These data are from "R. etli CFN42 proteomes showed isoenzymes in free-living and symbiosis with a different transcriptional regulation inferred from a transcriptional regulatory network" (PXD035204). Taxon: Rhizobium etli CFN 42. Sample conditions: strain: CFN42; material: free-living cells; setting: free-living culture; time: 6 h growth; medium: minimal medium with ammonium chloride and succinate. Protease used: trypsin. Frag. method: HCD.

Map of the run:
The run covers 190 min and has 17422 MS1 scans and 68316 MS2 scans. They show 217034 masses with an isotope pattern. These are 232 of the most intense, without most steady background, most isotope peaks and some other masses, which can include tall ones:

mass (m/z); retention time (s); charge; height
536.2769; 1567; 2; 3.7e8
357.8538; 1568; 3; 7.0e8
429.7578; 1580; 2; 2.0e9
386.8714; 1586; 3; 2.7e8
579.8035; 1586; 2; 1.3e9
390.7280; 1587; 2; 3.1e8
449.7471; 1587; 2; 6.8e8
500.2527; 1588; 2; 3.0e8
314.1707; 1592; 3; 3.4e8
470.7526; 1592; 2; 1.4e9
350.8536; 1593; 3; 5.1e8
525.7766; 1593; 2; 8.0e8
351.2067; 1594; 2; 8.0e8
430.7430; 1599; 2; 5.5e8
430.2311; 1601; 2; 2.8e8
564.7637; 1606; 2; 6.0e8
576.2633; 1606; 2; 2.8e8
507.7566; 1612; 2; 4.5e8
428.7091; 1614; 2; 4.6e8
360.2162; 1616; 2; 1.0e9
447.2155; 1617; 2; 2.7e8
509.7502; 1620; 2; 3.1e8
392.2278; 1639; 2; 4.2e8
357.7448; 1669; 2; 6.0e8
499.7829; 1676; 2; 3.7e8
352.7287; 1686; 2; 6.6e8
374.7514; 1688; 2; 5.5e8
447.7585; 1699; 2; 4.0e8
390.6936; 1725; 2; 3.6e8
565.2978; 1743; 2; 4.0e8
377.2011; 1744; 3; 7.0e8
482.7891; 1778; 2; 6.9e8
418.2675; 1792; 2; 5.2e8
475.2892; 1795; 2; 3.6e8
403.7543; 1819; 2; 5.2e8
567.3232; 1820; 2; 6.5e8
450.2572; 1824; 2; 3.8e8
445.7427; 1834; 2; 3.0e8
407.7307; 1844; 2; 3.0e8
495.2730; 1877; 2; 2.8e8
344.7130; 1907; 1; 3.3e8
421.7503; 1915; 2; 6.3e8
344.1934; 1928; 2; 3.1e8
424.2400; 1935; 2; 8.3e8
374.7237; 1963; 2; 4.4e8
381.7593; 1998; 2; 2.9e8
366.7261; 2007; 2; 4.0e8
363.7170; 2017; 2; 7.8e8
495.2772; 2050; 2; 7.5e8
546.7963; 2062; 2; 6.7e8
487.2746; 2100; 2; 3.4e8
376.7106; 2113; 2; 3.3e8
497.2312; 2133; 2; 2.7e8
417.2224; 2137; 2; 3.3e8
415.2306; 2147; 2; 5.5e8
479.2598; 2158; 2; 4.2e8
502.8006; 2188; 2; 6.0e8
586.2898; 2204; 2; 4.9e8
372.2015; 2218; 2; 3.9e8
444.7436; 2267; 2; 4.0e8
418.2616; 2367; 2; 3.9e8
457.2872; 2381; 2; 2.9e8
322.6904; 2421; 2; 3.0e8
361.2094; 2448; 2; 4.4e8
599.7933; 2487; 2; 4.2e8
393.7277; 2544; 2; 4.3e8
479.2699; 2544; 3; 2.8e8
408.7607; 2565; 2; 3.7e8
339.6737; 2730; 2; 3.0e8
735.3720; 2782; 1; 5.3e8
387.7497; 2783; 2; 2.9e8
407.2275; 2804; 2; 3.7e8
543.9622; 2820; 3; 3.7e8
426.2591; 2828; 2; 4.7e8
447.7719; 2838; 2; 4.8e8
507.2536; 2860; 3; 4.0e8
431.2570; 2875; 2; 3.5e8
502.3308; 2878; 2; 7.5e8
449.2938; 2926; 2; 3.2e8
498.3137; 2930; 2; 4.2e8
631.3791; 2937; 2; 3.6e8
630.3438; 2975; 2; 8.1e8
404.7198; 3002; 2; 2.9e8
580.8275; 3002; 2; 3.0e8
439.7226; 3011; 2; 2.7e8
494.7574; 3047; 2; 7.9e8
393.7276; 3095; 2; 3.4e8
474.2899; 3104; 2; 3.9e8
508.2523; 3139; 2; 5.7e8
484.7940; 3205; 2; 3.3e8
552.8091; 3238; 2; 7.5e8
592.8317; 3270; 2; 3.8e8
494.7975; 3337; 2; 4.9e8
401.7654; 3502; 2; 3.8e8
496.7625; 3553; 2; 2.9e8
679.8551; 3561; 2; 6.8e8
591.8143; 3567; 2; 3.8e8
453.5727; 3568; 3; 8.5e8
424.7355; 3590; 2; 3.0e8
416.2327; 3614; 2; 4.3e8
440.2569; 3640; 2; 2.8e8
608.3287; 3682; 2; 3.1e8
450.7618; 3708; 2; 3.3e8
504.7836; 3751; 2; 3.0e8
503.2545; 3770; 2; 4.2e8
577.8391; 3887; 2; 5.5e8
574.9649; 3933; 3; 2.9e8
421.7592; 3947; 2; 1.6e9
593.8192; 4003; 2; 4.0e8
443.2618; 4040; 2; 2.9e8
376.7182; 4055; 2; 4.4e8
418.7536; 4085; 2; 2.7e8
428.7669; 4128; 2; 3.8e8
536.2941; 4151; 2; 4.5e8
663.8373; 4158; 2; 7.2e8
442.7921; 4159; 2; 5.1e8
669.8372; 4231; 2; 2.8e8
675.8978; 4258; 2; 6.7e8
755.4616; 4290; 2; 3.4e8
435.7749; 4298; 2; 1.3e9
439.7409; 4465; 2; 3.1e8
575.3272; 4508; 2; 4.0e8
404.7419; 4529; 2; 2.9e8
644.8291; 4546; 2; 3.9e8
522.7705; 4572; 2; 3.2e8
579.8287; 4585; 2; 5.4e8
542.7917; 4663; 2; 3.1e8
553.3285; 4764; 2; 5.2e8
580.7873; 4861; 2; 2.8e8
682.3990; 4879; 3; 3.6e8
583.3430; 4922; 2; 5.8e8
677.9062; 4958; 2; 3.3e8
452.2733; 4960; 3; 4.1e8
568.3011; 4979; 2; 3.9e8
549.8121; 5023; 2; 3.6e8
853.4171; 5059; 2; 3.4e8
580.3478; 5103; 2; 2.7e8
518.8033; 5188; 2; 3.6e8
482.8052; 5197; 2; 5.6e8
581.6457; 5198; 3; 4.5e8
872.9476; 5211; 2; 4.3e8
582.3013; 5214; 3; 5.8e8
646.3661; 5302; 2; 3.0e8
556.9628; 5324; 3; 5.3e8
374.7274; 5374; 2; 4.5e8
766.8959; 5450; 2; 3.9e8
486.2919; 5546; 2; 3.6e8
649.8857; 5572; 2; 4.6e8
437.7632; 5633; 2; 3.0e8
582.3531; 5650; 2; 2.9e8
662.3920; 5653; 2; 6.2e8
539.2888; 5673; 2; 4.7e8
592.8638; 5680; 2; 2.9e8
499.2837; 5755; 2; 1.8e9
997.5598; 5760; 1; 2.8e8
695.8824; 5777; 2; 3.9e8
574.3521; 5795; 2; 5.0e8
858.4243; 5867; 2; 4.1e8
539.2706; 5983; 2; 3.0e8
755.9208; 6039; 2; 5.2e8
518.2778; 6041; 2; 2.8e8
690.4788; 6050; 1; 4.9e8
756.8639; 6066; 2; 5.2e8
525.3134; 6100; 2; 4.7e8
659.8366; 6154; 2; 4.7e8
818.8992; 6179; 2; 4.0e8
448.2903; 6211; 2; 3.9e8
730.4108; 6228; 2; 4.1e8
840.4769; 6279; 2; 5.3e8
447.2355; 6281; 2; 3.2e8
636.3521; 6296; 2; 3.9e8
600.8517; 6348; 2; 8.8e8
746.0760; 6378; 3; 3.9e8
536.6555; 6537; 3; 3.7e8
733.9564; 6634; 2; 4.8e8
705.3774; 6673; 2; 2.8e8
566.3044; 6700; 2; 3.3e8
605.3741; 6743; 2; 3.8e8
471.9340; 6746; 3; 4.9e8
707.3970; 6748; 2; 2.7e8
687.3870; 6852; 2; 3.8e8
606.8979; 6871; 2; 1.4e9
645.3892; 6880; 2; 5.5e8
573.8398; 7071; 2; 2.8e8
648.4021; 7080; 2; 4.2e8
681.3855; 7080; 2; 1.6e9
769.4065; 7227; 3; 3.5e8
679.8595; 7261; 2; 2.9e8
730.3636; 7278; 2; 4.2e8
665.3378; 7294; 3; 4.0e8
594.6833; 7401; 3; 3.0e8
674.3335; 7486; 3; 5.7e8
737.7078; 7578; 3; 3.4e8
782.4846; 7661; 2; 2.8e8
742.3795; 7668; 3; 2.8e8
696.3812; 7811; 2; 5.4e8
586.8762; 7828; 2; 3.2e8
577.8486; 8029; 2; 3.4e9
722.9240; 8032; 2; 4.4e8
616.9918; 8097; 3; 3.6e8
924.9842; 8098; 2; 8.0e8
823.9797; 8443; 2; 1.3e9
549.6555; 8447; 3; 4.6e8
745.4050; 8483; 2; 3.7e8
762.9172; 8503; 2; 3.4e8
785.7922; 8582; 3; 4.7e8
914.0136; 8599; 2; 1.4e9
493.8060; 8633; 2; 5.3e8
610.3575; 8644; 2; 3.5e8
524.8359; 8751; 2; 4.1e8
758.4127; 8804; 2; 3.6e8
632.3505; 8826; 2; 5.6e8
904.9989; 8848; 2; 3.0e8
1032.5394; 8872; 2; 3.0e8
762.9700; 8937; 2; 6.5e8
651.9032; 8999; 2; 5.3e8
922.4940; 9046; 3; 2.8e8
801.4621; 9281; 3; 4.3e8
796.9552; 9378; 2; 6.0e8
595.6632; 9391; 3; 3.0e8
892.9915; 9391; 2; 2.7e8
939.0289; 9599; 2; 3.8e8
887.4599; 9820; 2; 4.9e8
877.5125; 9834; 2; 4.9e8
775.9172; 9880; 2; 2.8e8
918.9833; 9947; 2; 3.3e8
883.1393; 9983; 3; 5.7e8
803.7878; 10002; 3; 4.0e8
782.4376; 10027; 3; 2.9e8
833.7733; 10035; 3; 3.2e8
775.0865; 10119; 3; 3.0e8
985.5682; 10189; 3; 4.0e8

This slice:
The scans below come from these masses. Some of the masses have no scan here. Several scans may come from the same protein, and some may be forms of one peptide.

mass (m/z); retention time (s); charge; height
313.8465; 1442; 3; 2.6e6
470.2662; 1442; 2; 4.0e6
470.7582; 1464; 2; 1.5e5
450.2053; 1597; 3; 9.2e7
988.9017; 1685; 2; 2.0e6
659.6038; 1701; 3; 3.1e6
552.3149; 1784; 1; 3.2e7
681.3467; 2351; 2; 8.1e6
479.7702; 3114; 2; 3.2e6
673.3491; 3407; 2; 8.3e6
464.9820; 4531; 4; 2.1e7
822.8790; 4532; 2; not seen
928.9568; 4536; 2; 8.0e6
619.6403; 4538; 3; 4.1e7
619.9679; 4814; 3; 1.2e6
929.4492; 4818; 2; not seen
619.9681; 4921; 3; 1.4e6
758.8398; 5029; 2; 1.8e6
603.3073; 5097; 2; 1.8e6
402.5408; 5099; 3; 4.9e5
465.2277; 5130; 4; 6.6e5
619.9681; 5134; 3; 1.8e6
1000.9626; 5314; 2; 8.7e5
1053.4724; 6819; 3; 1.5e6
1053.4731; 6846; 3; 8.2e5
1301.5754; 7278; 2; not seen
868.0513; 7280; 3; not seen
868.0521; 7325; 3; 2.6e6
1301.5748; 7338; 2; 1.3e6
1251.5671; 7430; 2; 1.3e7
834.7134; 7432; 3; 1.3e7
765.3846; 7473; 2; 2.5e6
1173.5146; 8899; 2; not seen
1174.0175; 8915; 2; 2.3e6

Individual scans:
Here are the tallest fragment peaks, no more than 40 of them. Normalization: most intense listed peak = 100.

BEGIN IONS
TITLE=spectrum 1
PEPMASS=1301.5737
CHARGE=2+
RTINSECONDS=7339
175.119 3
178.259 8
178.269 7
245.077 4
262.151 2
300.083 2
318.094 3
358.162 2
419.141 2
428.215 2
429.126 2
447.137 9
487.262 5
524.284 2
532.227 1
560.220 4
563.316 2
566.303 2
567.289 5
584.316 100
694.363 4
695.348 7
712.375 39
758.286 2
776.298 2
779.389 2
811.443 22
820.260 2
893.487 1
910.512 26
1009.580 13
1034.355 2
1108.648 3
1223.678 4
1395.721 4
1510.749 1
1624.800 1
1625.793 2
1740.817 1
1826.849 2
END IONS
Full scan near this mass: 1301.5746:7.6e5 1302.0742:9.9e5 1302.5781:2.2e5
Best hit: DSDEIDTSDNDGDDVVVVQPPQSR, firm, 99%
Fragment matches: 175.119 (y1 +R), 262.151 (y2 +S), 487.262 (y4 +PQ), 584.316 (y5 +P), 712.375 (y6 +Q), 811.443 (y7 +V), 910.512 (y8 +V), 1009.580 (y9 +V), 1108.648 (y10 +V), 1223.678 (y11 +D), 1395.721 (y13 +GD), 1510.749 (y14 +D), 1624.800 (y15 +N), 1826.849 (y17 +SD), 318.094 (b3 +DSD), 447.137 (b4 +E), 560.220 (b5 +I), 776.298 (b7 +DT), 566.303 (y5-H2O), 567.289 (y5-NH3), 694.363 (y6-H2O), 695.348 (y6-NH3), 893.487 (y8-NH3), 300.083 (b3-H2O), 429.126 (b4-H2O), 758.286 (b7-H2O), 419.141 (a4), 532.227 (a5), 245.077 (int. DE), 358.162 (int. DEI), 1625.793 (y15+i)

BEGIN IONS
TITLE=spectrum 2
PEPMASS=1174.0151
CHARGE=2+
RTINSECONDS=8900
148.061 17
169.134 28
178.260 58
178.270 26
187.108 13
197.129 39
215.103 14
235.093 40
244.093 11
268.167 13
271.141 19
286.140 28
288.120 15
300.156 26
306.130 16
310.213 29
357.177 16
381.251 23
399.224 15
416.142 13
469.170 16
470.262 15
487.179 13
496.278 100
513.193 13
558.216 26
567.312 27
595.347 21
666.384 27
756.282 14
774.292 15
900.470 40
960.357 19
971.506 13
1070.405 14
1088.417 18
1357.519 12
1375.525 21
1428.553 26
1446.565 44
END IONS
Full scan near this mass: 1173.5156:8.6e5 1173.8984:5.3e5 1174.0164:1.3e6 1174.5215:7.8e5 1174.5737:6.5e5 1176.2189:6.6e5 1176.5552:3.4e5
Best hit: GADGDAASEGEGASAEAPVLADVASE picked at isotope +1, good, 90%
Fragment matches: 148.061 (y1 +E), 235.093 (y2 +S), 306.130 (y3 +A), 900.470 (y9), 971.506 (y10 +A), 244.093 (b3 +GAD), 416.142 (b5 +GD), 487.179 (b6 +A), 558.216 (b7 +A), 774.292 (b9 +SE), 960.357 (b11 +GE), 1088.417 (b13 +GA), 1375.525 (b16 +SAE), 1446.565 (b17 +A), 288.120 (y3-H2O), 469.170 (b6-H2O), 756.282 (b9-H2O), 1070.405 (b13-H2O), 1357.519 (b16-H2O), 1428.553 (b17-H2O), 169.134 (int. PV-CO), 187.108 (int. DV-CO), 197.129 (int. PV), 215.103 (int. DV), 268.167 (int. APV), 286.140 (int. ADV), 300.156 (int. LAD), 310.213 (int. PVL), 357.177 (int. ADVA), 381.251 (int. APVL), 399.224 (int. VLAD), 496.278 (int. PVLAD), 595.347 (int. PVLADV)

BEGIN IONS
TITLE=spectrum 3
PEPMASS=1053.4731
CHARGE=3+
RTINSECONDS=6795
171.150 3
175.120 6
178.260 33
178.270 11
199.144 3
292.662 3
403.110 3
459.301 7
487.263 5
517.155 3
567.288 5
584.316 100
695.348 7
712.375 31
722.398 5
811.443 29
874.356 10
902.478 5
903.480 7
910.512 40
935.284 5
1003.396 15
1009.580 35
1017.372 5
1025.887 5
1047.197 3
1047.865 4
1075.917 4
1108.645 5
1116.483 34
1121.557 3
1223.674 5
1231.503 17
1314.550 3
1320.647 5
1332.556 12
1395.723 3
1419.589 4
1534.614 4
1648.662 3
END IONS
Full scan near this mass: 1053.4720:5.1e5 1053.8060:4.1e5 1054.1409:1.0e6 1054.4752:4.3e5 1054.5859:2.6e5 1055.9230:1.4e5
Relative to scan 1, the neutral mass is about 556.26 Da heavier. The peaks in common include scan 1's y5, y6, y7, y8, y9, y10, y11 and y13. Shifted by that mass: scan 1's b3 to 874.356 (b8 here), b4 to 1003.396 (b9 here), b5 to 1116.483 (b10 here), b7 to 1332.556 (b12 here).
Best hit: DAVDRDSDEIDTSDNDGDDVVVVQPPQSR, firm, 99%
Fragment matches: 175.120 (y1 +R), 487.263 (y4 +PQS), 584.316 (y5 +P), 292.662 (y5²⁺), 712.375 (y6 +Q), 811.443 (y7 +V), 910.512 (y8 +V), 1009.580 (y9 +V), 1108.645 (y10 +V), 1223.674 (y11 +D), 1395.723 (y13 +GD), 874.356 (b8), 1003.396 (b9 +E), 1116.483 (b10 +I), 1231.503 (b11 +D), 1332.556 (b12 +T), 1419.589 (b13 +S), 1534.614 (b14 +D), 1648.662 (b15 +N), 1025.887 (b19²⁺), 567.288 (y5-NH3), 695.348 (y6-NH3), 1314.550 (b12-H2O), 1017.372 (b19-NH3²⁺), 171.150 (int. VV-CO), 199.144 (int. VV), 403.110 (int. DGDD)

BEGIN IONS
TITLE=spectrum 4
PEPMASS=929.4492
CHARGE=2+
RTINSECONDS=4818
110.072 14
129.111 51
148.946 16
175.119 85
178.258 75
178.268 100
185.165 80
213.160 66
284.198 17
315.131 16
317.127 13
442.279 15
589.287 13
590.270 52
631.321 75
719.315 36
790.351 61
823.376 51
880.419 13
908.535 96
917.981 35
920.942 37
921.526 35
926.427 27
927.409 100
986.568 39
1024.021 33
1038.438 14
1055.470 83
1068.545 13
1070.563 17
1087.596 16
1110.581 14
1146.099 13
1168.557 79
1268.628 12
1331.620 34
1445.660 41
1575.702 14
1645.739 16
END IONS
Best hit: VIAENYLQHAEHYN[Deamidated]R, good, 95%
Fragment matches: 175.119 (y1 +R), 590.270 (y4 +HYN[Deamidated]), 719.315 (y5 +E), 790.351 (y6 +A), 927.409 (y7 +H), 1055.470 (y8 +Q), 1168.557 (y9 +L), 1331.620 (y10 +Y), 1445.660 (y11 +N), 1645.739 (y13 +AE), 823.376 (y13²⁺), 213.160 (b2 +VI), 284.198 (b3 +A), 1068.545 (b9), 1268.628 (b11 +AE), 1038.438 (y8-NH3), 185.165 (a2), 920.942 (precursor-NH3²⁺), 315.131 (int. AEN), 110.072 (imm. H)

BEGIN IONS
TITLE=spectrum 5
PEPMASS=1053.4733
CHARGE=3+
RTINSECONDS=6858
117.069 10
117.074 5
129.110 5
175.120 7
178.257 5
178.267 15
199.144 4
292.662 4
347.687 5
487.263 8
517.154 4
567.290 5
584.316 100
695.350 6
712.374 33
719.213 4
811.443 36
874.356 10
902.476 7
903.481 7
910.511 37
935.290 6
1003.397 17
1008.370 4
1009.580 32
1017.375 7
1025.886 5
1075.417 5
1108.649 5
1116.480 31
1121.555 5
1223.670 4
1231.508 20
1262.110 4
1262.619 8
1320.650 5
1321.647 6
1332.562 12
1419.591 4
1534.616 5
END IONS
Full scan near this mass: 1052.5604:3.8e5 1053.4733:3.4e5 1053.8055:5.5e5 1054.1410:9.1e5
The same precursor as scan 3. Recurring here: that scan's y5, y5²⁺, y6, y7, y8, y9, y10 and y11.
Best hit: DAVDRDSDEIDTSDNDGDDVVVVQPPQSR, firm, 99%
Fragment matches: 175.120 (y1 +R), 487.263 (y4 +PQS), 584.316 (y5 +P), 292.662 (y5²⁺), 712.374 (y6 +Q), 811.443 (y7 +V), 910.511 (y8 +V), 1009.580 (y9 +V), 1108.649 (y10 +V), 1223.670 (y11 +D), 874.356 (b8), 1003.397 (b9 +E), 1116.480 (b10 +I), 1231.508 (b11 +D), 1332.562 (b12 +T), 1419.591 (b13 +S), 1534.616 (b14 +D), 1025.886 (b19²⁺), 1075.417 (b20²⁺ +V), 567.290 (y5-NH3), 695.350 (y6-NH3), 347.687 (y6-H2O²⁺), 1017.375 (b19-NH3²⁺), 199.144 (int. VV)

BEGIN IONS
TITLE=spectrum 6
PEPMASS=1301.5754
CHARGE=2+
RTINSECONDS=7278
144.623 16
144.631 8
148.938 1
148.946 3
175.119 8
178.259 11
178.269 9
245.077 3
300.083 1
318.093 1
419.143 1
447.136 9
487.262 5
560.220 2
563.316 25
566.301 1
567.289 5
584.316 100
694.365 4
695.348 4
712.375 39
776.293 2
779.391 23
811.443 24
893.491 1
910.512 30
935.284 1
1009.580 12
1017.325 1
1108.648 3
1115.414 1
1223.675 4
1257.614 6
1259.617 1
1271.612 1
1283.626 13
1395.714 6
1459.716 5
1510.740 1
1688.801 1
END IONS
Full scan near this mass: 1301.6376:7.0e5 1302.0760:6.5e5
The same precursor as scan 1. Recurring here: scan 1's y6, y7, y8, y9, y10, y11, y13 and y14.
Best hit: DSDEIDTSDNDGDDVVVVQPPQSR, firm, 99%
Fragment matches: 175.119 (y1 +R), 487.262 (y4 +PQS), 584.316 (y5 +P), 712.375 (y6 +Q), 811.443 (y7 +V), 910.512 (y8 +V), 1009.580 (y9 +V), 1108.648 (y10 +V), 1223.675 (y11 +D), 1395.714 (y13 +GD), 1510.740 (y14 +D), 318.093 (b3 +DSD), 447.136 (b4 +E), 560.220 (b5 +I), 776.293 (b7 +DT), 566.301 (y5-H2O), 567.289 (y5-NH3), 694.365 (y6-H2O), 695.348 (y6-NH3), 893.491 (y8-NH3), 300.083 (b3-H2O), 419.143 (a4), 245.077 (int. DE)

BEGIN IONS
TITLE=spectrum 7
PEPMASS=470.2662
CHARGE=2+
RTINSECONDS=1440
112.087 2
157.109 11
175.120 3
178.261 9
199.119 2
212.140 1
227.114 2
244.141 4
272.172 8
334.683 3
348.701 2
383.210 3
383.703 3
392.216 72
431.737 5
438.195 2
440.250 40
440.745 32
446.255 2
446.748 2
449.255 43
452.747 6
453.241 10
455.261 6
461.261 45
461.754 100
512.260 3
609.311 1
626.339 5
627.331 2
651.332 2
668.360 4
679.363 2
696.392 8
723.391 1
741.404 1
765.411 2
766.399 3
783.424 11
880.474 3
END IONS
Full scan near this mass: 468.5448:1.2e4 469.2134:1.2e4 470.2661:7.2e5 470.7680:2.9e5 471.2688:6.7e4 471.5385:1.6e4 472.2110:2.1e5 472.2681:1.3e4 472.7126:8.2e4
Best hit: RSPGNRPR, firm, 99%
Fragment matches: 175.120 (y1 +R), 272.172 (y2 +P), 696.392 (y6), 348.701 (y6²⁺), 783.424 (y7 +S), 392.216 (y7²⁺), 244.141 (b2 +RS), 512.260 (b5 +PGN), 668.360 (b6 +R), 334.683 (b6²⁺), 765.411 (b7 +P), 383.210 (b7²⁺), 157.109 (y1-H2O), 679.363 (y6-NH3), 766.399 (y7-NH3), 383.703 (y7-NH3²⁺), 227.114 (b2-NH3), 651.332 (b6-NH3), 461.261 (precursor-H2O²⁺), 461.754 (precursor-NH3²⁺), 112.087 (imm. R-NH3)

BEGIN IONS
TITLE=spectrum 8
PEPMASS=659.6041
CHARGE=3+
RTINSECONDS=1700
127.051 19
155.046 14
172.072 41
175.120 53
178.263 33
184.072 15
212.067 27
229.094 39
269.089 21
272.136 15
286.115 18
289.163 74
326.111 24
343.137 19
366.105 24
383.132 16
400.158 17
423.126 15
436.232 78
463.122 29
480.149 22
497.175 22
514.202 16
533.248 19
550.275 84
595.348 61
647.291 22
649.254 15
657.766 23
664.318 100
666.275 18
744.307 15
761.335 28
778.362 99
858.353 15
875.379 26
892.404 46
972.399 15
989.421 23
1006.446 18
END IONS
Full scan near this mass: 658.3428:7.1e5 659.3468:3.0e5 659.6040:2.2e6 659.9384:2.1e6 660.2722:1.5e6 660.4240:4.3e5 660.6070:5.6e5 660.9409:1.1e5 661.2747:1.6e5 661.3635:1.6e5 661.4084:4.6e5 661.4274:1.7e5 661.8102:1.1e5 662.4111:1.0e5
Best hit: GNNNNN[Deamidated]GGGGNNNNNNFNR, fair, 70%; else GNNNNNGGGGN[Deamidated]NNNNNFNR, speculative, 20%
Fragment matches (top candidate): 175.120 (y1 +R), 289.163 (y2 +N), 436.232 (y3 +F), 550.275 (y4 +N), 664.318 (y5 +N), 778.362 (y6 +N), 892.404 (y7 +N), 1006.446 (y8 +N), 172.072 (b2 +GN), 286.115 (b3 +N), 400.158 (b4 +N), 514.202 (b5 +N), 272.136 (y2-NH3), 533.248 (y4-NH3), 647.291 (y5-NH3), 761.335 (y6-NH3), 875.379 (y7-NH3), 989.421 (y8-NH3), 666.275 (y13-NH3²⁺), 155.046 (b2-NH3), 269.089 (b3-NH3), 383.132 (b4-NH3), 497.175 (b5-NH3), 229.094 (int. NN), 343.137 (int. NNN)

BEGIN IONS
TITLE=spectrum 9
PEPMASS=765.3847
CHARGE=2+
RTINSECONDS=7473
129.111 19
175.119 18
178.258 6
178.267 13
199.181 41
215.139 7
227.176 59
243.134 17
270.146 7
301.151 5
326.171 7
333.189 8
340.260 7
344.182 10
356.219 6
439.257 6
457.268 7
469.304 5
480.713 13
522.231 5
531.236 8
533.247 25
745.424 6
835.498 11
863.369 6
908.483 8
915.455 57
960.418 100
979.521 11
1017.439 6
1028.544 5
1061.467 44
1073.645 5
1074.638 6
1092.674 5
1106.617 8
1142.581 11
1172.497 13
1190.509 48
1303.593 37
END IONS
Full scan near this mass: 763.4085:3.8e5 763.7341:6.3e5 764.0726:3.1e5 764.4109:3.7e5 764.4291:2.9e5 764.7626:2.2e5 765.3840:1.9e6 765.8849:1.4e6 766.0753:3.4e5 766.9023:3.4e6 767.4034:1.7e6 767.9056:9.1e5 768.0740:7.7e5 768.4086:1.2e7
Best hit: ILIETPNTDGWDR, tentative, 50%; else LLIETPNTDGWDR, tentative, 50%
Fragment matches (top candidate): 175.119 (y1 +R), 533.247 (y4 +GWD), 863.369 (y7 +NTD), 960.418 (y8 +P), 480.713 (y8²⁺), 1061.467 (y9 +T), 531.236 (y9²⁺), 1190.509 (y10 +E), 1303.593 (y11 +I), 227.176 (b2 +IL), 340.260 (b3 +I), 469.304 (b4 +E), 522.231 (y9-H2O²⁺), 1172.497 (y10-H2O), 199.181 (a2), 215.139 (int. IE-CO), 243.134 (int. IE), 326.171 (int. IET-H2O), 344.182 (int. IET), 356.219 (int. LIE), 457.268 (int. LIET)

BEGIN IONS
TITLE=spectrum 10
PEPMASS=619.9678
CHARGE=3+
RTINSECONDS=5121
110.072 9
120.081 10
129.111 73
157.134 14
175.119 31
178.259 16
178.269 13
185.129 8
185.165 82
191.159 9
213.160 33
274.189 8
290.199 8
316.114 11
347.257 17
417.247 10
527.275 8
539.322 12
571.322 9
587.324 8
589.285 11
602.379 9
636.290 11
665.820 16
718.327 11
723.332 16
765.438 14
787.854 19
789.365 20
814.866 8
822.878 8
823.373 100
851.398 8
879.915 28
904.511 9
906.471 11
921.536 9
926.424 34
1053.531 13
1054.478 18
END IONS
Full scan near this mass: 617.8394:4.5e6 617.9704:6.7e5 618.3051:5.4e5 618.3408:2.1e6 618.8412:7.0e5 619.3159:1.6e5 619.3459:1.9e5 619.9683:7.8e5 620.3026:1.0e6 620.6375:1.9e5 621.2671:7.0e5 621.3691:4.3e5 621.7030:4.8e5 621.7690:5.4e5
The same neutral mass as scan 4, in a different charge state, but 5 min later. A modification may sit on another residue here, which would move the fragments between the two sites. Shared peaks include scan 4's b2, y1 and y13²⁺.
Best hit: VIAEN[Deamidated]YLQHAEHYNR, firm, 98%
Fragment matches: 175.119 (y1 +R), 589.285 (y4 +HYN), 718.327 (y5 +E), 789.365 (y6 +A), 926.424 (y7 +H), 1054.478 (y8 +Q), 665.820 (y10²⁺ +YL), 723.332 (y11²⁺ +N[Deamidated]), 787.854 (y12²⁺ +E), 823.373 (y13²⁺ +A), 879.915 (y14²⁺ +I), 213.160 (b2 +VI), 814.866 (y13-NH3²⁺), 185.165 (a2), 157.134 (int. IA-CO), 185.129 (int. IA), 316.114 (int. AEN[Deamidated]), 110.072 (imm. H)

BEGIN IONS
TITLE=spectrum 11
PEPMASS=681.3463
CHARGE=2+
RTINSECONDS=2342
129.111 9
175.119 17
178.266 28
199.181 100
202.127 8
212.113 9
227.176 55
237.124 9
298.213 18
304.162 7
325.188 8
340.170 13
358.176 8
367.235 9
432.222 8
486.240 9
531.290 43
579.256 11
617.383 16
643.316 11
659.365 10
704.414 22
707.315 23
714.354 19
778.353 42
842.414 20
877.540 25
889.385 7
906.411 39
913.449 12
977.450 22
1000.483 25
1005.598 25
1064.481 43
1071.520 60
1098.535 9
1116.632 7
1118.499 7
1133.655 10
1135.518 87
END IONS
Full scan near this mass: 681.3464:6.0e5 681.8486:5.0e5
Best hit: IIASAQAQM[Oxidation]QER, firm, 99%
Fragment matches: 175.119 (y1 +R), 304.162 (y2 +E), 432.222 (y3 +Q), 579.256 (y4 +M[Oxidation]), 707.315 (y5 +Q), 778.353 (y6 +A), 906.411 (y7 +Q), 977.450 (y8 +A), 1064.481 (y9 +S), 1135.518 (y10 +A), 227.176 (b2 +II), 298.213 (b3 +A), 643.316 (y5-CH4SO), 714.354 (y6-CH4SO), 842.414 (y7-CH4SO), 889.385 (y7-NH3), 1000.483 (y9-CH4SO), 1071.520 (y10-CH4SO), 1118.499 (y10-NH3), 367.235 (b4-H2O), 913.449 (b9-NH3), 199.181 (a2), 358.176 (int. ASAQ)

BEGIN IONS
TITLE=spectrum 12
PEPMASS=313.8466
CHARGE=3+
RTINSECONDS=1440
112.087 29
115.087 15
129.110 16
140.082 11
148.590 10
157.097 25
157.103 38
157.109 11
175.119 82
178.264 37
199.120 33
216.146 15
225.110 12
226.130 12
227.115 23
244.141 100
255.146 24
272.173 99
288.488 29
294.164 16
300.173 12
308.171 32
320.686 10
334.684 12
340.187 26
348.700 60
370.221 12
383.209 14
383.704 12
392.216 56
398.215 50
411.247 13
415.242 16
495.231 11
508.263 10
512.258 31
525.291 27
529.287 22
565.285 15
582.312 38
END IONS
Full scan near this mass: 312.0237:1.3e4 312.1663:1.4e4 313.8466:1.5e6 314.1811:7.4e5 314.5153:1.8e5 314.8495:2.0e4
Same neutral mass as scan 7, in a different charge state and at about the same time. The peaks in common include scan 7's b2, b5, b6²⁺, b7²⁺, y1, y2, y6²⁺ and y7²⁺.
Best hit: RSPGNRPR, firm, 99%
Fragment matches: 175.119 (y1 +R), 272.173 (y2 +P), 300.173 (y5²⁺ +GNR), 348.700 (y6²⁺ +P), 392.216 (y7²⁺ +S), 244.141 (b2 +RS), 398.215 (b4 +PG), 512.258 (b5 +N), 334.684 (b6²⁺ +R), 383.209 (b7²⁺ +P), 157.109 (y1-H2O), 255.146 (y2-NH3), 411.247 (y3-NH3), 525.291 (y4-NH3), 582.312 (y5-NH3), 340.187 (y6-NH3²⁺), 383.704 (y7-NH3²⁺), 226.130 (b2-H2O), 227.115 (b2-NH3), 495.231 (b5-NH3), 216.146 (a2), 370.221 (a4), 308.171 (precursor-NH3³⁺), 112.087 (imm. R-NH3)

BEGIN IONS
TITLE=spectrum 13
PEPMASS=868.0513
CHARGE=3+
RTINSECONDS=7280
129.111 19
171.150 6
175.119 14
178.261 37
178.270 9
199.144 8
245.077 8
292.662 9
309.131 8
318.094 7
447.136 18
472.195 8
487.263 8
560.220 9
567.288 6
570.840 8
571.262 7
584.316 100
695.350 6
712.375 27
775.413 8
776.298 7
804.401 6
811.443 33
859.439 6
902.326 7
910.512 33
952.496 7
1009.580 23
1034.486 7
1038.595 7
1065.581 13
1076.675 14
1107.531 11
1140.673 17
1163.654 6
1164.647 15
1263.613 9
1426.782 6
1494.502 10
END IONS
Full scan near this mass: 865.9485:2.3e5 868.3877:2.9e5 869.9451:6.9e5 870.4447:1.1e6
The same neutral mass as scan 1, at another charge. Recurring here: that scan's b7, y1, y4, y5, y6, y7, y8 and y9.
Best hit: DSDEIDTSDNDGDDVVVVQPPQSR, firm, 99%
Fragment matches: 175.119 (y1 +R), 487.263 (y4 +PQS), 584.316 (y5 +P), 292.662 (y5²⁺), 712.375 (y6 +Q), 811.443 (y7 +V), 910.512 (y8 +V), 1009.580 (y9 +V), 318.094 (b3 +DSD), 447.136 (b4 +E), 560.220 (b5 +I), 776.298 (b7 +DT), 1494.502 (b14), 567.288 (y5-NH3), 695.350 (y6-NH3), 171.150 (int. VV-CO), 199.144 (int. VV), 245.077 (int. DE)

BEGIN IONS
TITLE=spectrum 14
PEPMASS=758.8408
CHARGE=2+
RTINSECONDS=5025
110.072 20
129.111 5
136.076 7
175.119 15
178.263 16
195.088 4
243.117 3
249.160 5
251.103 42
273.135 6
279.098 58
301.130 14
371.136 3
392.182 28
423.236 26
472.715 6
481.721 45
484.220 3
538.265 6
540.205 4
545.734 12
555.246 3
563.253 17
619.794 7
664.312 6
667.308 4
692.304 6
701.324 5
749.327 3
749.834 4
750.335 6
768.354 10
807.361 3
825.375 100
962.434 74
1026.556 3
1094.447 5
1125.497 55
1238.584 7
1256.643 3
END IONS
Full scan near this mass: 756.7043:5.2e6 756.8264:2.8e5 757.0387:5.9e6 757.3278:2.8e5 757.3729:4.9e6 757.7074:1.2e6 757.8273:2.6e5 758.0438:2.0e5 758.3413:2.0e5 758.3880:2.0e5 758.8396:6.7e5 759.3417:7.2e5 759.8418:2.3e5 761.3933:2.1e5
Best hit: DYIYHGTEDTFR, firm, 99%
Fragment matches: 175.119 (y1 +R), 423.236 (y3 +TF), 538.265 (y4 +D), 667.308 (y5 +E), 768.354 (y6 +T), 825.375 (y7 +G), 962.434 (y8 +H), 481.721 (y8²⁺), 1125.497 (y9 +Y), 563.253 (y9²⁺), 1238.584 (y10 +I), 619.794 (y10²⁺), 701.324 (y11²⁺ +Y), 279.098 (b2 +DY), 392.182 (b3 +I), 555.246 (b4 +Y), 692.304 (b5 +H), 749.327 (b6 +G), 1094.447 (b9 +TED), 807.361 (y7-H2O), 472.715 (y8-H2O²⁺), 251.103 (a2), 664.312 (a5), 749.834 (precursor-H2O²⁺), 195.088 (int. HG), 273.135 (int. YH-CO), 301.130 (int. YH), 110.072 (imm. H), 136.076 (imm. Y), 750.335 (precursor-H2O²⁺+i)

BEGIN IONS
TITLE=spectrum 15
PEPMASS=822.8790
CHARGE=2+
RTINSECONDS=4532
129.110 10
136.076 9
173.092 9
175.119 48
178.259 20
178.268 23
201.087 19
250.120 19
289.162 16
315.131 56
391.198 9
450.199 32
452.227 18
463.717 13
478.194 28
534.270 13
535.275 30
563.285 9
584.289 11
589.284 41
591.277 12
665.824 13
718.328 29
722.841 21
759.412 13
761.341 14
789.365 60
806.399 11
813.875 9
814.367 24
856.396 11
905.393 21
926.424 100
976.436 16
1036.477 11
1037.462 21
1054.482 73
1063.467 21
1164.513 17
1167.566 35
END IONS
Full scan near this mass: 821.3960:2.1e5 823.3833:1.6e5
Against scan 10, the neutral mass is about 213.14 Da lighter. Recurring here: scan 10's y1, y4, y5, y6, y7, y8 and y10²⁺.
Best hit: AENYLQHAEHYNR, firm, 99%
Fragment matches: 175.119 (y1 +R), 289.162 (y2 +N), 452.227 (y3 +Y), 589.284 (y4 +H), 718.328 (y5 +E), 789.365 (y6 +A), 926.424 (y7 +H), 463.717 (y7²⁺), 1054.482 (y8 +Q), 1167.566 (y9 +L), 584.289 (y9²⁺), 665.824 (y10²⁺ +Y), 722.841 (y11²⁺ +N), 201.087 (b2 +AE), 315.131 (b3 +N), 478.194 (b4 +Y), 591.277 (b5 +L), 856.396 (b7 +QH), 1036.477 (y8-H2O), 1037.462 (y8-NH3), 173.092 (a2), 450.199 (a4), 563.285 (a5), 813.875 (precursor-H2O²⁺), 814.367 (precursor-NH3²⁺), 391.198 (int. NYL), 136.076 (imm. Y)

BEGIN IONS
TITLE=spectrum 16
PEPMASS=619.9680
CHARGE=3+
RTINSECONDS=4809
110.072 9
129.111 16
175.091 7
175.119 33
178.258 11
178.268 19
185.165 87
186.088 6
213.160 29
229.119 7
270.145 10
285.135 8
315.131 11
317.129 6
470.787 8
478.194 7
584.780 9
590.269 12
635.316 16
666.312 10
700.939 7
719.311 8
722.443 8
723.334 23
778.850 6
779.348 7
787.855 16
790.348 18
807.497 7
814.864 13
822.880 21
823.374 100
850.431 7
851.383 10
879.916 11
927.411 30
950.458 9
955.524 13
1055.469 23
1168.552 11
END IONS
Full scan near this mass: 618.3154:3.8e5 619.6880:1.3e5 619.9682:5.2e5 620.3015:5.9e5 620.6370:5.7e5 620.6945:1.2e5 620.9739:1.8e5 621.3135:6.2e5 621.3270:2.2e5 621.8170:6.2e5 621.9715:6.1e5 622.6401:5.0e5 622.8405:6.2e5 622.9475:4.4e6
Same precursor as scan 10, but 5 min earlier. A modification may sit on another residue here, which would move the fragments between the two sites. Shared peaks include that scan's b2, y1, y11²⁺, y12²⁺, y13²⁺ and y14²⁺.
Best hit: VIAENYLQHAEHYN[Deamidated]R, good, 95%
Fragment matches: 175.119 (y1 +R), 590.269 (y4 +HYN[Deamidated]), 719.311 (y5 +E), 790.348 (y6 +A), 927.411 (y7 +H), 1055.469 (y8 +Q), 1168.552 (y9 +L), 584.780 (y9²⁺), 666.312 (y10²⁺ +Y), 723.334 (y11²⁺ +N), 787.855 (y12²⁺ +E), 823.374 (y13²⁺ +A), 879.916 (y14²⁺ +I), 213.160 (b2 +VI), 778.850 (y12-H2O²⁺), 779.348 (y12-NH3²⁺), 814.864 (y13-NH3²⁺), 185.165 (a2), 315.131 (int. AEN), 478.194 (int. AENY), 110.072 (imm. H)

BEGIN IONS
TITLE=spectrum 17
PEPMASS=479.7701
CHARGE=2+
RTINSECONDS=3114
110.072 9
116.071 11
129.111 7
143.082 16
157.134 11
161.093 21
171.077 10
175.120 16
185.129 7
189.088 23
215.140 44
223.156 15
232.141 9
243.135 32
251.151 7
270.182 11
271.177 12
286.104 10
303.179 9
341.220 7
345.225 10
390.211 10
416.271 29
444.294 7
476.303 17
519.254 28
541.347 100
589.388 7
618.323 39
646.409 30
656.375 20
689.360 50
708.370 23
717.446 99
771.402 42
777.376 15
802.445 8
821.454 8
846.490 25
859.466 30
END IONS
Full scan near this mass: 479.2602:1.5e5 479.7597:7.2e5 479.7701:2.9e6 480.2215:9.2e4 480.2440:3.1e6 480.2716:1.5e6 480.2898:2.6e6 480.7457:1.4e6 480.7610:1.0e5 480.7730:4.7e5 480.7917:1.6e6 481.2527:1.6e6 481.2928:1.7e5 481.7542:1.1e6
Best hit: VGLAVESQR, firm, 99%
Fragment matches: 175.120 (y1 +R), 303.179 (y2 +Q), 390.211 (y3 +S), 519.254 (y4 +E), 618.323 (y5 +V), 689.360 (y6 +A), 802.445 (y7 +L), 859.466 (y8 +G), 270.182 (b3 +VGL), 341.220 (b4 +A)
Probably mixed in: STDDPVLGR [z=2] - 189.088 (b2), 232.141 (y2), 345.225 (y3), 444.294 (y4), 541.347 (y5), 656.375 (y6), 771.402 (y7)

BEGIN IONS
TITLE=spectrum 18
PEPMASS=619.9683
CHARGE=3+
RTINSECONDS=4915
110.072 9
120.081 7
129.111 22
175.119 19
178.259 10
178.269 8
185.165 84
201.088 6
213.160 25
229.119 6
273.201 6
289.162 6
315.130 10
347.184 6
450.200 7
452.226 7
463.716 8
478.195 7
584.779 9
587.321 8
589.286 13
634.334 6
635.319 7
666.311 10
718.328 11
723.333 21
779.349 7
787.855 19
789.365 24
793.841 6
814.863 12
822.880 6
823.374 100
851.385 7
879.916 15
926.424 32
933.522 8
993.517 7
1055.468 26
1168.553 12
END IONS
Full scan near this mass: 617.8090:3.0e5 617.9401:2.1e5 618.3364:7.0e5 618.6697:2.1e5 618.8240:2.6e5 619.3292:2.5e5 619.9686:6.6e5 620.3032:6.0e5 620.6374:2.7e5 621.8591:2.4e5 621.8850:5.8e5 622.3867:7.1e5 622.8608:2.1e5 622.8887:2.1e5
Same neutral mass as scan 4, at another charge, but 2 min later. A modification may sit on another residue here, which would move the fragments between the two sites. Shared peaks include that scan's b2, y1, y8, y9 and y13²⁺.
Best hit: VIAENYLQ[Deamidated]HAEHYNR, firm, 99%
Fragment matches: 175.119 (y1 +R), 289.162 (y2 +N), 452.226 (y3 +Y), 589.286 (y4 +H), 718.328 (y5 +E), 789.365 (y6 +A), 926.424 (y7 +H), 463.716 (y7²⁺), 1055.468 (y8 +Q[Deamidated]), 1168.553 (y9 +L), 584.779 (y9²⁺), 666.311 (y10²⁺ +Y), 723.333 (y11²⁺ +N), 787.855 (y12²⁺ +E), 823.374 (y13²⁺ +A), 879.916 (y14²⁺ +I), 213.160 (b2 +VI), 814.863 (y13-NH3²⁺), 185.165 (a2), 201.088 (int. AE), 315.130 (int. AEN), 478.195 (int. AENY), 110.072 (imm. H)

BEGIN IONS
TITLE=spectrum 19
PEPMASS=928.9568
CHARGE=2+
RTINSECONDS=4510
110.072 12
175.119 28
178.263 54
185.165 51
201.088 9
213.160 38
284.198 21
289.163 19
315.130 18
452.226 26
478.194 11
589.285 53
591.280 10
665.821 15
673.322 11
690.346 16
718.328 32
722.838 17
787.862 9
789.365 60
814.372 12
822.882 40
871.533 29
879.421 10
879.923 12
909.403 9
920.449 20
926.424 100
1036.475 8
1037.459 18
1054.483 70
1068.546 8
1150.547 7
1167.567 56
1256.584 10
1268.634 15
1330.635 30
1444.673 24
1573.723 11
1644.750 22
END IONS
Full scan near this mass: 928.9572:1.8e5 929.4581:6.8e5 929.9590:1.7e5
Relative to scan 10, this peptide measures about 0.98 Da lighter. Shared peaks include scan 10's b2, y1, y4, y5, y6, y7, y8 and y10²⁺. Shifted by that mass, divided by the ion's charge: scan 10's y11²⁺ to 722.838, y13²⁺ to 822.882, y14²⁺ to 879.421.
Best hit: VIAENYLQHAEHYNR, firm, 99%
Fragment matches: 175.119 (y1 +R), 289.163 (y2 +N), 452.226 (y3 +Y), 589.285 (y4 +H), 718.328 (y5 +E), 789.365 (y6 +A), 926.424 (y7 +H), 1054.483 (y8 +Q), 1167.567 (y9 +L), 1330.635 (y10 +Y), 665.821 (y10²⁺), 1444.673 (y11 +N), 722.838 (y11²⁺), 1573.723 (y12 +E), 1644.750 (y13 +A), 822.882 (y13²⁺), 879.421 (y14²⁺ +I), 213.160 (b2 +VI), 284.198 (b3 +A), 690.346 (b6 +ENY), 1068.546 (b9 +LQH), 1268.634 (b11 +AE), 909.403 (y7-NH3), 1036.475 (y8-H2O), 1037.459 (y8-NH3), 1150.547 (y9-NH3), 814.372 (y13-NH3²⁺), 673.322 (b6-NH3), 185.165 (a2), 920.449 (precursor-NH3²⁺), 201.088 (int. AE), 315.130 (int. AEN), 478.194 (int. AENY), 110.072 (imm. H), 879.923 (y14²⁺+i)

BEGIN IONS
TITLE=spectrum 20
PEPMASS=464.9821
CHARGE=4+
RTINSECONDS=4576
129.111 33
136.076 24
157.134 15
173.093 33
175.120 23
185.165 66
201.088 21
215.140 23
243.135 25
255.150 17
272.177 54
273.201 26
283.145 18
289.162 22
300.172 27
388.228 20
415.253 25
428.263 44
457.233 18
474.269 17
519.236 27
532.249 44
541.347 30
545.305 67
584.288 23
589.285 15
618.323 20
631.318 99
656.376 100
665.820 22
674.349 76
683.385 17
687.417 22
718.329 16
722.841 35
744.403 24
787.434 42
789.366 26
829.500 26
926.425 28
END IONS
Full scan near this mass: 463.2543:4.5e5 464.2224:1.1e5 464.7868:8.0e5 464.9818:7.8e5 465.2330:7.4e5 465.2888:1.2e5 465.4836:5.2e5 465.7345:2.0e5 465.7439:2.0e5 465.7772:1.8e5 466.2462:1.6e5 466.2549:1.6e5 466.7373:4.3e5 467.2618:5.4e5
The same neutral mass as scan 19, in a different charge state. Shared peaks include that scan's y1, y2, y4, y5, y6, y7, y10²⁺ and y11²⁺.
Best hit: VIAENYLQHAEHYNR, firm, 99%
Fragment matches: 175.120 (y1 +R), 289.162 (y2 +N), 589.285 (y4 +HY), 718.329 (y5 +E), 789.366 (y6 +A), 926.425 (y7 +H), 584.288 (y9²⁺ +LQ), 665.820 (y10²⁺ +Y), 722.841 (y11²⁺ +N), 519.236 (y8-NH3²⁺), 185.165 (a2), 136.076 (imm. Y)

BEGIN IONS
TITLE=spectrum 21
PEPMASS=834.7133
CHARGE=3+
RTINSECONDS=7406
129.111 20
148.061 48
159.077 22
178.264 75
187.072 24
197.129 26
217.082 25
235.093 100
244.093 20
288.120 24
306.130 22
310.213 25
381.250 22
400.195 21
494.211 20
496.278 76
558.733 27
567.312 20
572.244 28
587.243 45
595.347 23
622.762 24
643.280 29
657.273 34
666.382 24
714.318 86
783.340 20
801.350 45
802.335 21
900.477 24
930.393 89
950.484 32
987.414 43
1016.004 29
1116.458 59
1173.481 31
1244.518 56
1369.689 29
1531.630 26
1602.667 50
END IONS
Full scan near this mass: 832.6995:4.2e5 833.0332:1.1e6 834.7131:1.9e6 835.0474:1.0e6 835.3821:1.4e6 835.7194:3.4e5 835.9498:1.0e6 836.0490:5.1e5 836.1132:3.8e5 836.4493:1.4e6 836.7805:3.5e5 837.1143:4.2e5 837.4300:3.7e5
Best hit: RGADGDAASEGEGASAEAPVLADVASE, firm, 99%
Fragment matches: 148.061 (y1 +E), 235.093 (y2 +S), 306.130 (y3 +A), 900.477 (y9), 400.195 (b4), 572.244 (b6 +GD), 643.280 (b7 +A), 714.318 (b8 +A), 801.350 (b9 +S), 930.393 (b10 +E), 987.414 (b11 +G), 494.211 (b11²⁺), 1116.458 (b12 +E), 558.733 (b12²⁺), 1173.481 (b13 +G), 587.243 (b13²⁺), 1244.518 (b14 +A), 622.762 (b14²⁺), 1531.630 (b17 +SAE), 1602.667 (b18 +A), 217.082 (y2-H2O), 288.120 (y3-H2O), 783.340 (b9-H2O), 657.273 (b15-H2O²⁺), 159.077 (int. AS), 187.072 (int. AD), 197.129 (int. PV), 244.093 (int. GAD), 310.213 (int. PVL), 381.250 (int. APVL), 496.278 (int. PVLAD), 595.347 (int. PVLADV)

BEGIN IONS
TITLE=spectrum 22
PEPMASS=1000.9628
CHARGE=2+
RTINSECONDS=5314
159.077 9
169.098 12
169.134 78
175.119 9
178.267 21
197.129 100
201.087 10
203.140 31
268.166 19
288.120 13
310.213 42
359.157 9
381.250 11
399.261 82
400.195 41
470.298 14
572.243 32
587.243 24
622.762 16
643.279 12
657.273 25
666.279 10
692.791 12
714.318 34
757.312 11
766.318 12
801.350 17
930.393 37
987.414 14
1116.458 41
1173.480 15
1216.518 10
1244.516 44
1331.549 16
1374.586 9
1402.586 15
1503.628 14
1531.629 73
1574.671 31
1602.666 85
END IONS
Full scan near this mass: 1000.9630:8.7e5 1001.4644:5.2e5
Compared with scan 21, this peptide measures about 501.21 Da lighter. The peaks in common include that scan's b11, b12, b13, b13²⁺, b14, b14²⁺, b17 and b18. Moved by the same mass: that scan's y9 to 399.261 (y4 here).
Best hit: RGADGDAASEGEGASAEAPVLA, firm, 99%
Fragment matches: 203.140 (y2 +LA), 399.261 (y4 +PV), 470.298 (y5 +A), 400.195 (b4), 572.243 (b6 +GD), 643.279 (b7 +A), 714.318 (b8 +A), 801.350 (b9 +S), 930.393 (b10 +E), 987.414 (b11 +G), 1116.458 (b12 +E), 1173.480 (b13 +G), 587.243 (b13²⁺), 1244.516 (b14 +A), 622.762 (b14²⁺), 1331.549 (b15 +S), 666.279 (b15²⁺), 1402.586 (b16 +A), 1531.629 (b17 +E), 766.318 (b17²⁺), 1602.666 (b18 +A), 381.250 (y4-H2O), 657.273 (b15-H2O²⁺), 692.791 (b16-H2O²⁺), 757.312 (b17-H2O²⁺), 1216.518 (a14), 1374.586 (a16), 1503.628 (a17), 1574.671 (a18), 159.077 (int. AS), 169.098 (int. AP), 169.134 (int. PV-CO), 197.129 (int. PV), 201.087 (int. AE), 268.166 (int. APV), 288.120 (int. ASE), 310.213 (int. PVL), 359.157 (int. AASE)

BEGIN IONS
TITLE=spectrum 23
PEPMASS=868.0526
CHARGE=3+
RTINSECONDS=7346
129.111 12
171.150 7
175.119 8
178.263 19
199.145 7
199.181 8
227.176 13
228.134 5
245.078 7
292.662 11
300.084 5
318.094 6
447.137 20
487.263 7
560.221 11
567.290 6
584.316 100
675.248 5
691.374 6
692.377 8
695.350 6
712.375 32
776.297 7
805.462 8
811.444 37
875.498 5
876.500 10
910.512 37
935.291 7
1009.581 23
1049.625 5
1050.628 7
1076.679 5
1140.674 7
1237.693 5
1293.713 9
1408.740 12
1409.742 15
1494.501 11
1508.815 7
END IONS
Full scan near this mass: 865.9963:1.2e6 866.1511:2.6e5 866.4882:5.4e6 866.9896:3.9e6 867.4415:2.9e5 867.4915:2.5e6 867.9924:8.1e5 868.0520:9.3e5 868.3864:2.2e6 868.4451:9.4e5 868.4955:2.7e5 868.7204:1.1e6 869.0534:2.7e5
The same neutral mass as scan 6, at another charge. Recurring here: that scan's b7, y1, y4, y5, y6, y7, y8 and y9.
Best hit: DSDEIDTSDNDGDDVVVVQPPQSR, firm, 99%
Fragment matches: 175.119 (y1 +R), 487.263 (y4 +PQS), 584.316 (y5 +P), 292.662 (y5²⁺), 712.375 (y6 +Q), 811.444 (y7 +V), 910.512 (y8 +V), 1009.581 (y9 +V), 318.094 (b3 +DSD), 447.137 (b4 +E), 560.221 (b5 +I), 675.248 (b6 +D), 776.297 (b7 +T), 1494.501 (b14), 567.290 (y5-NH3), 695.350 (y6-NH3), 300.084 (b3-H2O), 171.150 (int. VV-CO), 199.145 (int. VV), 228.134 (int. VQ), 245.078 (int. DE)

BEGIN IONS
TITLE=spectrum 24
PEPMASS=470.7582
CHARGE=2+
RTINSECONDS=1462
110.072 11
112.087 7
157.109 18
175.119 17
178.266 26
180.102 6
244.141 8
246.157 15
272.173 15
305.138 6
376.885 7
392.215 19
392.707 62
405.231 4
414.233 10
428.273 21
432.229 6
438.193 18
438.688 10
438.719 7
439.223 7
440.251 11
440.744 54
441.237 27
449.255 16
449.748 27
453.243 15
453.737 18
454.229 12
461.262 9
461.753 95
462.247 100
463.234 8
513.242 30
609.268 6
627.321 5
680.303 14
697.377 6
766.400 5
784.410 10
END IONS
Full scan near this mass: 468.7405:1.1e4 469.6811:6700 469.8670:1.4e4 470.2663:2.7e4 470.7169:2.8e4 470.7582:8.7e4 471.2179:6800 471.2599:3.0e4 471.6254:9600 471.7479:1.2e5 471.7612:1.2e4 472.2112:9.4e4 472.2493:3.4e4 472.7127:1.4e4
Compared with scan 12, the neutral mass is about 0.98 Da heavier. The peaks in common include that scan's b2, y1 and y2. Shifted by that mass, divided by the ion's charge: scan 12's b5 to 513.242, y7²⁺ to 392.707.
Best hit: RSPGN[Deamidated]RPR, good, 95%
Fragment matches: 175.119 (y1 +R), 272.173 (y2 +P), 428.273 (y3 +R), 697.377 (y6 +PGN[Deamidated]), 784.410 (y7 +S), 392.707 (y7²⁺), 244.141 (b2 +RS), 513.242 (b5 +PGN[Deamidated]), 766.400 (b7 +RP), 157.109 (y1-H2O), 461.753 (precursor-H2O²⁺), 462.247 (precursor-NH3²⁺), 112.087 (imm. R-NH3)

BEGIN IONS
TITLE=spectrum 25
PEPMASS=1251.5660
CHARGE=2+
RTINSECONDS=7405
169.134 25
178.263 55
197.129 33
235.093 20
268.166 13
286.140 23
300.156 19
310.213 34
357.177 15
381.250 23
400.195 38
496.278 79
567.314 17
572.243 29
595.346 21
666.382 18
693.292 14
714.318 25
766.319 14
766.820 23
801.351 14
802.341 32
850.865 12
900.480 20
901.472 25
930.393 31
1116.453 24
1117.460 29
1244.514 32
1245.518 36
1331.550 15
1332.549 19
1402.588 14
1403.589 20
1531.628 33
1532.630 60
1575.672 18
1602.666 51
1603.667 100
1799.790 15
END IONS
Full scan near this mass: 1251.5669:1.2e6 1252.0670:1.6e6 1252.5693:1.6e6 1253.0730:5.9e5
The same neutral mass as scan 21, in a different charge state and at about the same time. The peaks in common include scan 21's b8, b9, b10, b12, b14, b17, b18 and y2.
Best hit: RGADGDAASEGEGASAEAPVLADVASE, good, 90%
Fragment matches: 235.093 (y2 +SE), 400.195 (b4), 572.243 (b6 +GD), 714.318 (b8 +AA), 801.351 (b9 +S), 930.393 (b10 +E), 1116.453 (b12 +GE), 1244.514 (b14 +GA), 1331.550 (b15 +S), 1402.588 (b16 +A), 1531.628 (b17 +E), 766.319 (b17²⁺), 1602.666 (b18 +A), 268.166 (int. APV), 286.140 (int. ADV), 300.156 (int. LAD), 310.213 (int. PVL), 357.177 (int. ADVA), 381.250 (int. APVL), 496.278 (int. PVLAD), 595.346 (int. PVLADV), 766.820 (b17²⁺+i), 1117.460 (b12+i), 1245.518 (b14+i), 1332.549 (b15+i), 1403.589 (b16+i), 1532.630 (b17+i)

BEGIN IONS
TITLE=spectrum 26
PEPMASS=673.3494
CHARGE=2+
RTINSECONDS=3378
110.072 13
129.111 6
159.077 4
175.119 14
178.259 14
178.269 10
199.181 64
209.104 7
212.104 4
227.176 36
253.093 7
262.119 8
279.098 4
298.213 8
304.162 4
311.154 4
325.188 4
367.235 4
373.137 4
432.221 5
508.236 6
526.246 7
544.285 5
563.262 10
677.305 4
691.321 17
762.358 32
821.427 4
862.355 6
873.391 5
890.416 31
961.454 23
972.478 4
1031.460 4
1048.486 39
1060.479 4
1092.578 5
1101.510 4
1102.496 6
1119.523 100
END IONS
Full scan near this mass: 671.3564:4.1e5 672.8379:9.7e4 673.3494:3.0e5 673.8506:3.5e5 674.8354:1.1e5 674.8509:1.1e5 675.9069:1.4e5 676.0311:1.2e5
Compared with scan 11, the neutral mass is about 15.99 Da lighter. Recurring here: that scan's b2, b3, y1, y2 and y3. Shifted by that mass: that scan's y4 to 563.262, y5 to 691.321, y6 to 762.358, y7 to 890.416, y8 to 961.454.
Best hit: IIASAQAQMQER, firm, 99%
Fragment matches: 175.119 (y1 +R), 304.162 (y2 +E), 432.221 (y3 +Q), 563.262 (y4 +M), 691.321 (y5 +Q), 762.358 (y6 +A), 890.416 (y7 +Q), 961.454 (y8 +A), 1048.486 (y9 +S), 1119.523 (y10 +A), 227.176 (b2 +II), 298.213 (b3 +A), 873.391 (y7-NH3), 1031.460 (y9-NH3), 1101.510 (y10-H2O), 1102.496 (y10-NH3), 367.235 (b4-H2O), 199.181 (a2), 159.077 (int. AS)

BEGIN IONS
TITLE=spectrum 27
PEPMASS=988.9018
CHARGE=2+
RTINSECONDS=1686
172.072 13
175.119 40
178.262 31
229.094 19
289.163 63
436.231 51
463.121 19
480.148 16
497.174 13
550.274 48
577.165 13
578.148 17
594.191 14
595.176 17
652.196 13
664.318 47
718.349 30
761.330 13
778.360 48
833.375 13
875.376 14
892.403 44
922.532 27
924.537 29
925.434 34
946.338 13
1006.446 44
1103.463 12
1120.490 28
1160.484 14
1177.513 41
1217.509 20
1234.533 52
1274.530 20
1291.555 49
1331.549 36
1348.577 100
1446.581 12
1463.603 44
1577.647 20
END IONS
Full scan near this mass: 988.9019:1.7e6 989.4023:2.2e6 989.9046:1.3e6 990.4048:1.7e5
Best hit: GNNNNN[Deamidated]GGGGNNNNNNFNR, firm, 99%
Fragment matches: 175.119 (y1 +R), 289.163 (y2 +N), 436.231 (y3 +F), 550.274 (y4 +N), 664.318 (y5 +N), 778.360 (y6 +N), 892.403 (y7 +N), 1006.446 (y8 +N), 1120.490 (y9 +N), 1177.513 (y10 +G), 1234.533 (y11 +G), 1291.555 (y12 +G), 1348.577 (y13 +G), 1463.603 (y14 +N[Deamidated]), 1577.647 (y15 +N), 172.072 (b2 +GN), 761.330 (y6-NH3), 875.376 (y7-NH3), 1103.463 (y9-NH3), 1160.484 (y10-NH3), 1217.509 (y11-NH3), 1274.530 (y12-NH3), 1331.549 (y13-NH3), 1446.581 (y14-NH3), 497.174 (b5-NH3), 229.094 (int. NN)

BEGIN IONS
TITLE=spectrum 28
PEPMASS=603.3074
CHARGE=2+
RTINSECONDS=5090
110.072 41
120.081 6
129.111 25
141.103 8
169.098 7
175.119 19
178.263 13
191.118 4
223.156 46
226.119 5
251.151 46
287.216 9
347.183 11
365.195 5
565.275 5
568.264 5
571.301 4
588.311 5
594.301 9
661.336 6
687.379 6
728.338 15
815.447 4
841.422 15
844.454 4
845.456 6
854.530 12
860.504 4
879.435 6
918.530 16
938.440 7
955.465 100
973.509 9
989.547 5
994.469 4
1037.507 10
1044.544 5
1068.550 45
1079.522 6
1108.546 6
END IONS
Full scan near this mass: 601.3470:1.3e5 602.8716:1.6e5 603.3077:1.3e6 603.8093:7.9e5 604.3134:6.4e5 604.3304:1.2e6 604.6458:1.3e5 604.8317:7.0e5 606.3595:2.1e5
Best hit: HLNLYNFER, firm, 99%
Fragment matches: 175.119 (y1 +R), 565.275 (y4 +NFE), 728.338 (y5 +Y), 841.422 (y6 +L), 955.465 (y7 +N), 1068.550 (y8 +L), 251.151 (b2 +HL), 365.195 (b3 +N), 938.440 (y7-NH3), 347.183 (b3-H2O), 223.156 (a2), 594.301 (precursor-H2O²⁺), 110.072 (imm. H), 120.081 (imm. F)

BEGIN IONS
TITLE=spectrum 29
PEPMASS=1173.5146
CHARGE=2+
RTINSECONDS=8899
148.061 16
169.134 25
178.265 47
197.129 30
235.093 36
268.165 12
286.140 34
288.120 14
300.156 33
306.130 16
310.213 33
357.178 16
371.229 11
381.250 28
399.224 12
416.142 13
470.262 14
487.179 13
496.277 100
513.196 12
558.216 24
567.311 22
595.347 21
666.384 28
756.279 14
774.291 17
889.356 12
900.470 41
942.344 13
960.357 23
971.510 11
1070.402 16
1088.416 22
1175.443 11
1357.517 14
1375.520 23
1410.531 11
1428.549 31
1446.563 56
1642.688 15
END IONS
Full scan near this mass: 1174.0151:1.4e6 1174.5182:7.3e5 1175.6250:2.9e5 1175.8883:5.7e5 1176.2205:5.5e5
Compared with scan 25, this peptide measures about 156.10 Da lighter. The peaks in common include that scan's y2. Moved by the same mass: scan 25's b6 to 416.142 (b5 here), b8 to 558.216 (b7 here), b10 to 774.291 (b9 here), b12 to 960.357 (b11 here), b14 to 1088.416 (b13 here).
Best hit: GADGDAASEGEGASAEAPVLADVASE, firm, 99%
Fragment matches: 148.061 (y1 +E), 235.093 (y2 +S), 306.130 (y3 +A), 900.470 (y9), 971.510 (y10 +A), 416.142 (b5), 487.179 (b6 +A), 558.216 (b7 +A), 774.291 (b9 +SE), 960.357 (b11 +GE), 1088.416 (b13 +GA), 1175.443 (b14 +S), 1375.520 (b16 +AE), 1446.563 (b17 +A), 1642.688 (b19 +PV), 288.120 (y3-H2O), 756.279 (b9-H2O), 942.344 (b11-H2O), 1070.402 (b13-H2O), 1357.517 (b16-H2O), 1428.549 (b17-H2O), 169.134 (int. PV-CO), 197.129 (int. PV), 268.165 (int. APV), 286.140 (int. ADV), 300.156 (int. LAD), 310.213 (int. PVL), 357.178 (int. ADVA), 381.250 (int. APVL), 399.224 (int. VLAD), 496.277 (int. PVLAD), 595.347 (int. PVLADV)

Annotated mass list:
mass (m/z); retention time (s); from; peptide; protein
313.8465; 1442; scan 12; RSPGNRPR; Hypothetical conserved protein (Q2K3T3)
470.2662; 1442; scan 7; RSPGNRPR; Hypothetical conserved protein (Q2K3T3)
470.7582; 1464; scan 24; RSPGN[Deamidated]RPR; Hypothetical conserved protein (Q2K3T3)
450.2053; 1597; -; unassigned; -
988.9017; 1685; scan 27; GNNNNN[Deamidated]GGGGNNNNNNFNR; Hypothetical conserved protein (Q2K3T3)
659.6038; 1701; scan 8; GNNNNN[Deamidated]GGGGNNNNNNFNR (uncertain); Hypothetical conserved protein (Q2K3T3)
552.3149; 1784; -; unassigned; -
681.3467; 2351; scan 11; IIASAQAQM[Oxidation]QER; Hypothetical conserved protein (Q2K3T3)
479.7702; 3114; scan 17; VGLAVESQR; Methyltransferase protein (Q2KC50)
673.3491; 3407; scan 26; IIASAQAQMQER; Hypothetical conserved protein (Q2K3T3)
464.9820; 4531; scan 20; VIAENYLQHAEHYNR; Hypothetical conserved protein (Q2K3T3)
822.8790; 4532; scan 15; AENYLQHAEHYNR; Hypothetical conserved protein (Q2K3T3)
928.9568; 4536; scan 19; VIAENYLQHAEHYNR; Hypothetical conserved protein (Q2K3T3)
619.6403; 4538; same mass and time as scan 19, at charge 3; VIAENYLQHAEHYNR; Hypothetical conserved protein (Q2K3T3)
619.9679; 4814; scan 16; VIAENYLQHAEHYN[Deamidated]R; Hypothetical conserved protein (Q2K3T3)
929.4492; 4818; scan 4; VIAENYLQHAEHYN[Deamidated]R; Hypothetical conserved protein (Q2K3T3)
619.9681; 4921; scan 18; VIAENYLQ[Deamidated]HAEHYNR; Hypothetical conserved protein (Q2K3T3)
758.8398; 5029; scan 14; DYIYHGTEDTFR; Methyltransferase protein (Q2KC50)
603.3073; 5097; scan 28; HLNLYNFER; Methyltransferase protein (Q2KC50)
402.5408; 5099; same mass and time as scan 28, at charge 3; HLNLYNFER; Methyltransferase protein (Q2KC50)
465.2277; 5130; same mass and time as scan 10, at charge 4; VIAEN[Deamidated]YLQHAEHYNR; Hypothetical conserved protein (Q2K3T3)
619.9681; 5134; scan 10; VIAEN[Deamidated]YLQHAEHYNR; Hypothetical conserved protein (Q2K3T3)
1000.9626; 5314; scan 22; RGADGDAASEGEGASAEAPVLA; Hypothetical conserved protein (Q2K3T3)
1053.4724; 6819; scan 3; DAVDRDSDEIDTSDNDGDDVVVVQPPQSR; Hypothetical conserved protein (Q2K3T3)
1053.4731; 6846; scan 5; DAVDRDSDEIDTSDNDGDDVVVVQPPQSR; Hypothetical conserved protein (Q2K3T3)
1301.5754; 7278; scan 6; DSDEIDTSDNDGDDVVVVQPPQSR; Hypothetical conserved protein (Q2K3T3)
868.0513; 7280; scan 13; DSDEIDTSDNDGDDVVVVQPPQSR; Hypothetical conserved protein (Q2K3T3)
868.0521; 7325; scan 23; DSDEIDTSDNDGDDVVVVQPPQSR; Hypothetical conserved protein (Q2K3T3)
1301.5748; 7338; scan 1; DSDEIDTSDNDGDDVVVVQPPQSR; Hypothetical conserved protein (Q2K3T3)
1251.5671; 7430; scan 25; RGADGDAASEGEGASAEAPVLADVASE; Hypothetical conserved protein (Q2K3T3)
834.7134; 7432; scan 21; RGADGDAASEGEGASAEAPVLADVASE; Hypothetical conserved protein (Q2K3T3)
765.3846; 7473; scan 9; ILIETPNTDGWDR (I or L uncertain); Methyltransferase protein (Q2KC50)
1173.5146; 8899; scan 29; GADGDAASEGEGASAEAPVLADVASE; Hypothetical conserved protein (Q2K3T3)
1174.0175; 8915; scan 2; GADGDAASEGEGASAEAPVLADVASE picked at isotope +1; Hypothetical conserved protein (Q2K3T3)

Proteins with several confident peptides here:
- Scans 1, 2, 3, 4, 5, 6, 7, 8, 10, 11, 12, 13, 15, 16, 18, 19, 20, 21, 22, 23, 24, 25, 26, 27 and 29: 10 peptides of Hypothetical conserved protein (RHE_CH03754, Q2K3T3). These scans cover residues 14-32, 76-102, 115-143, 205-212 and 216-242 of its 242 residues.
- Scans 9, 14, 17 and 28: 4 peptides of Methyltransferase protein (RHE_CH00772, Q2KC50). These scans cover residues 32-43, 203-215, 231-239 and 247-255 of its 320 residues.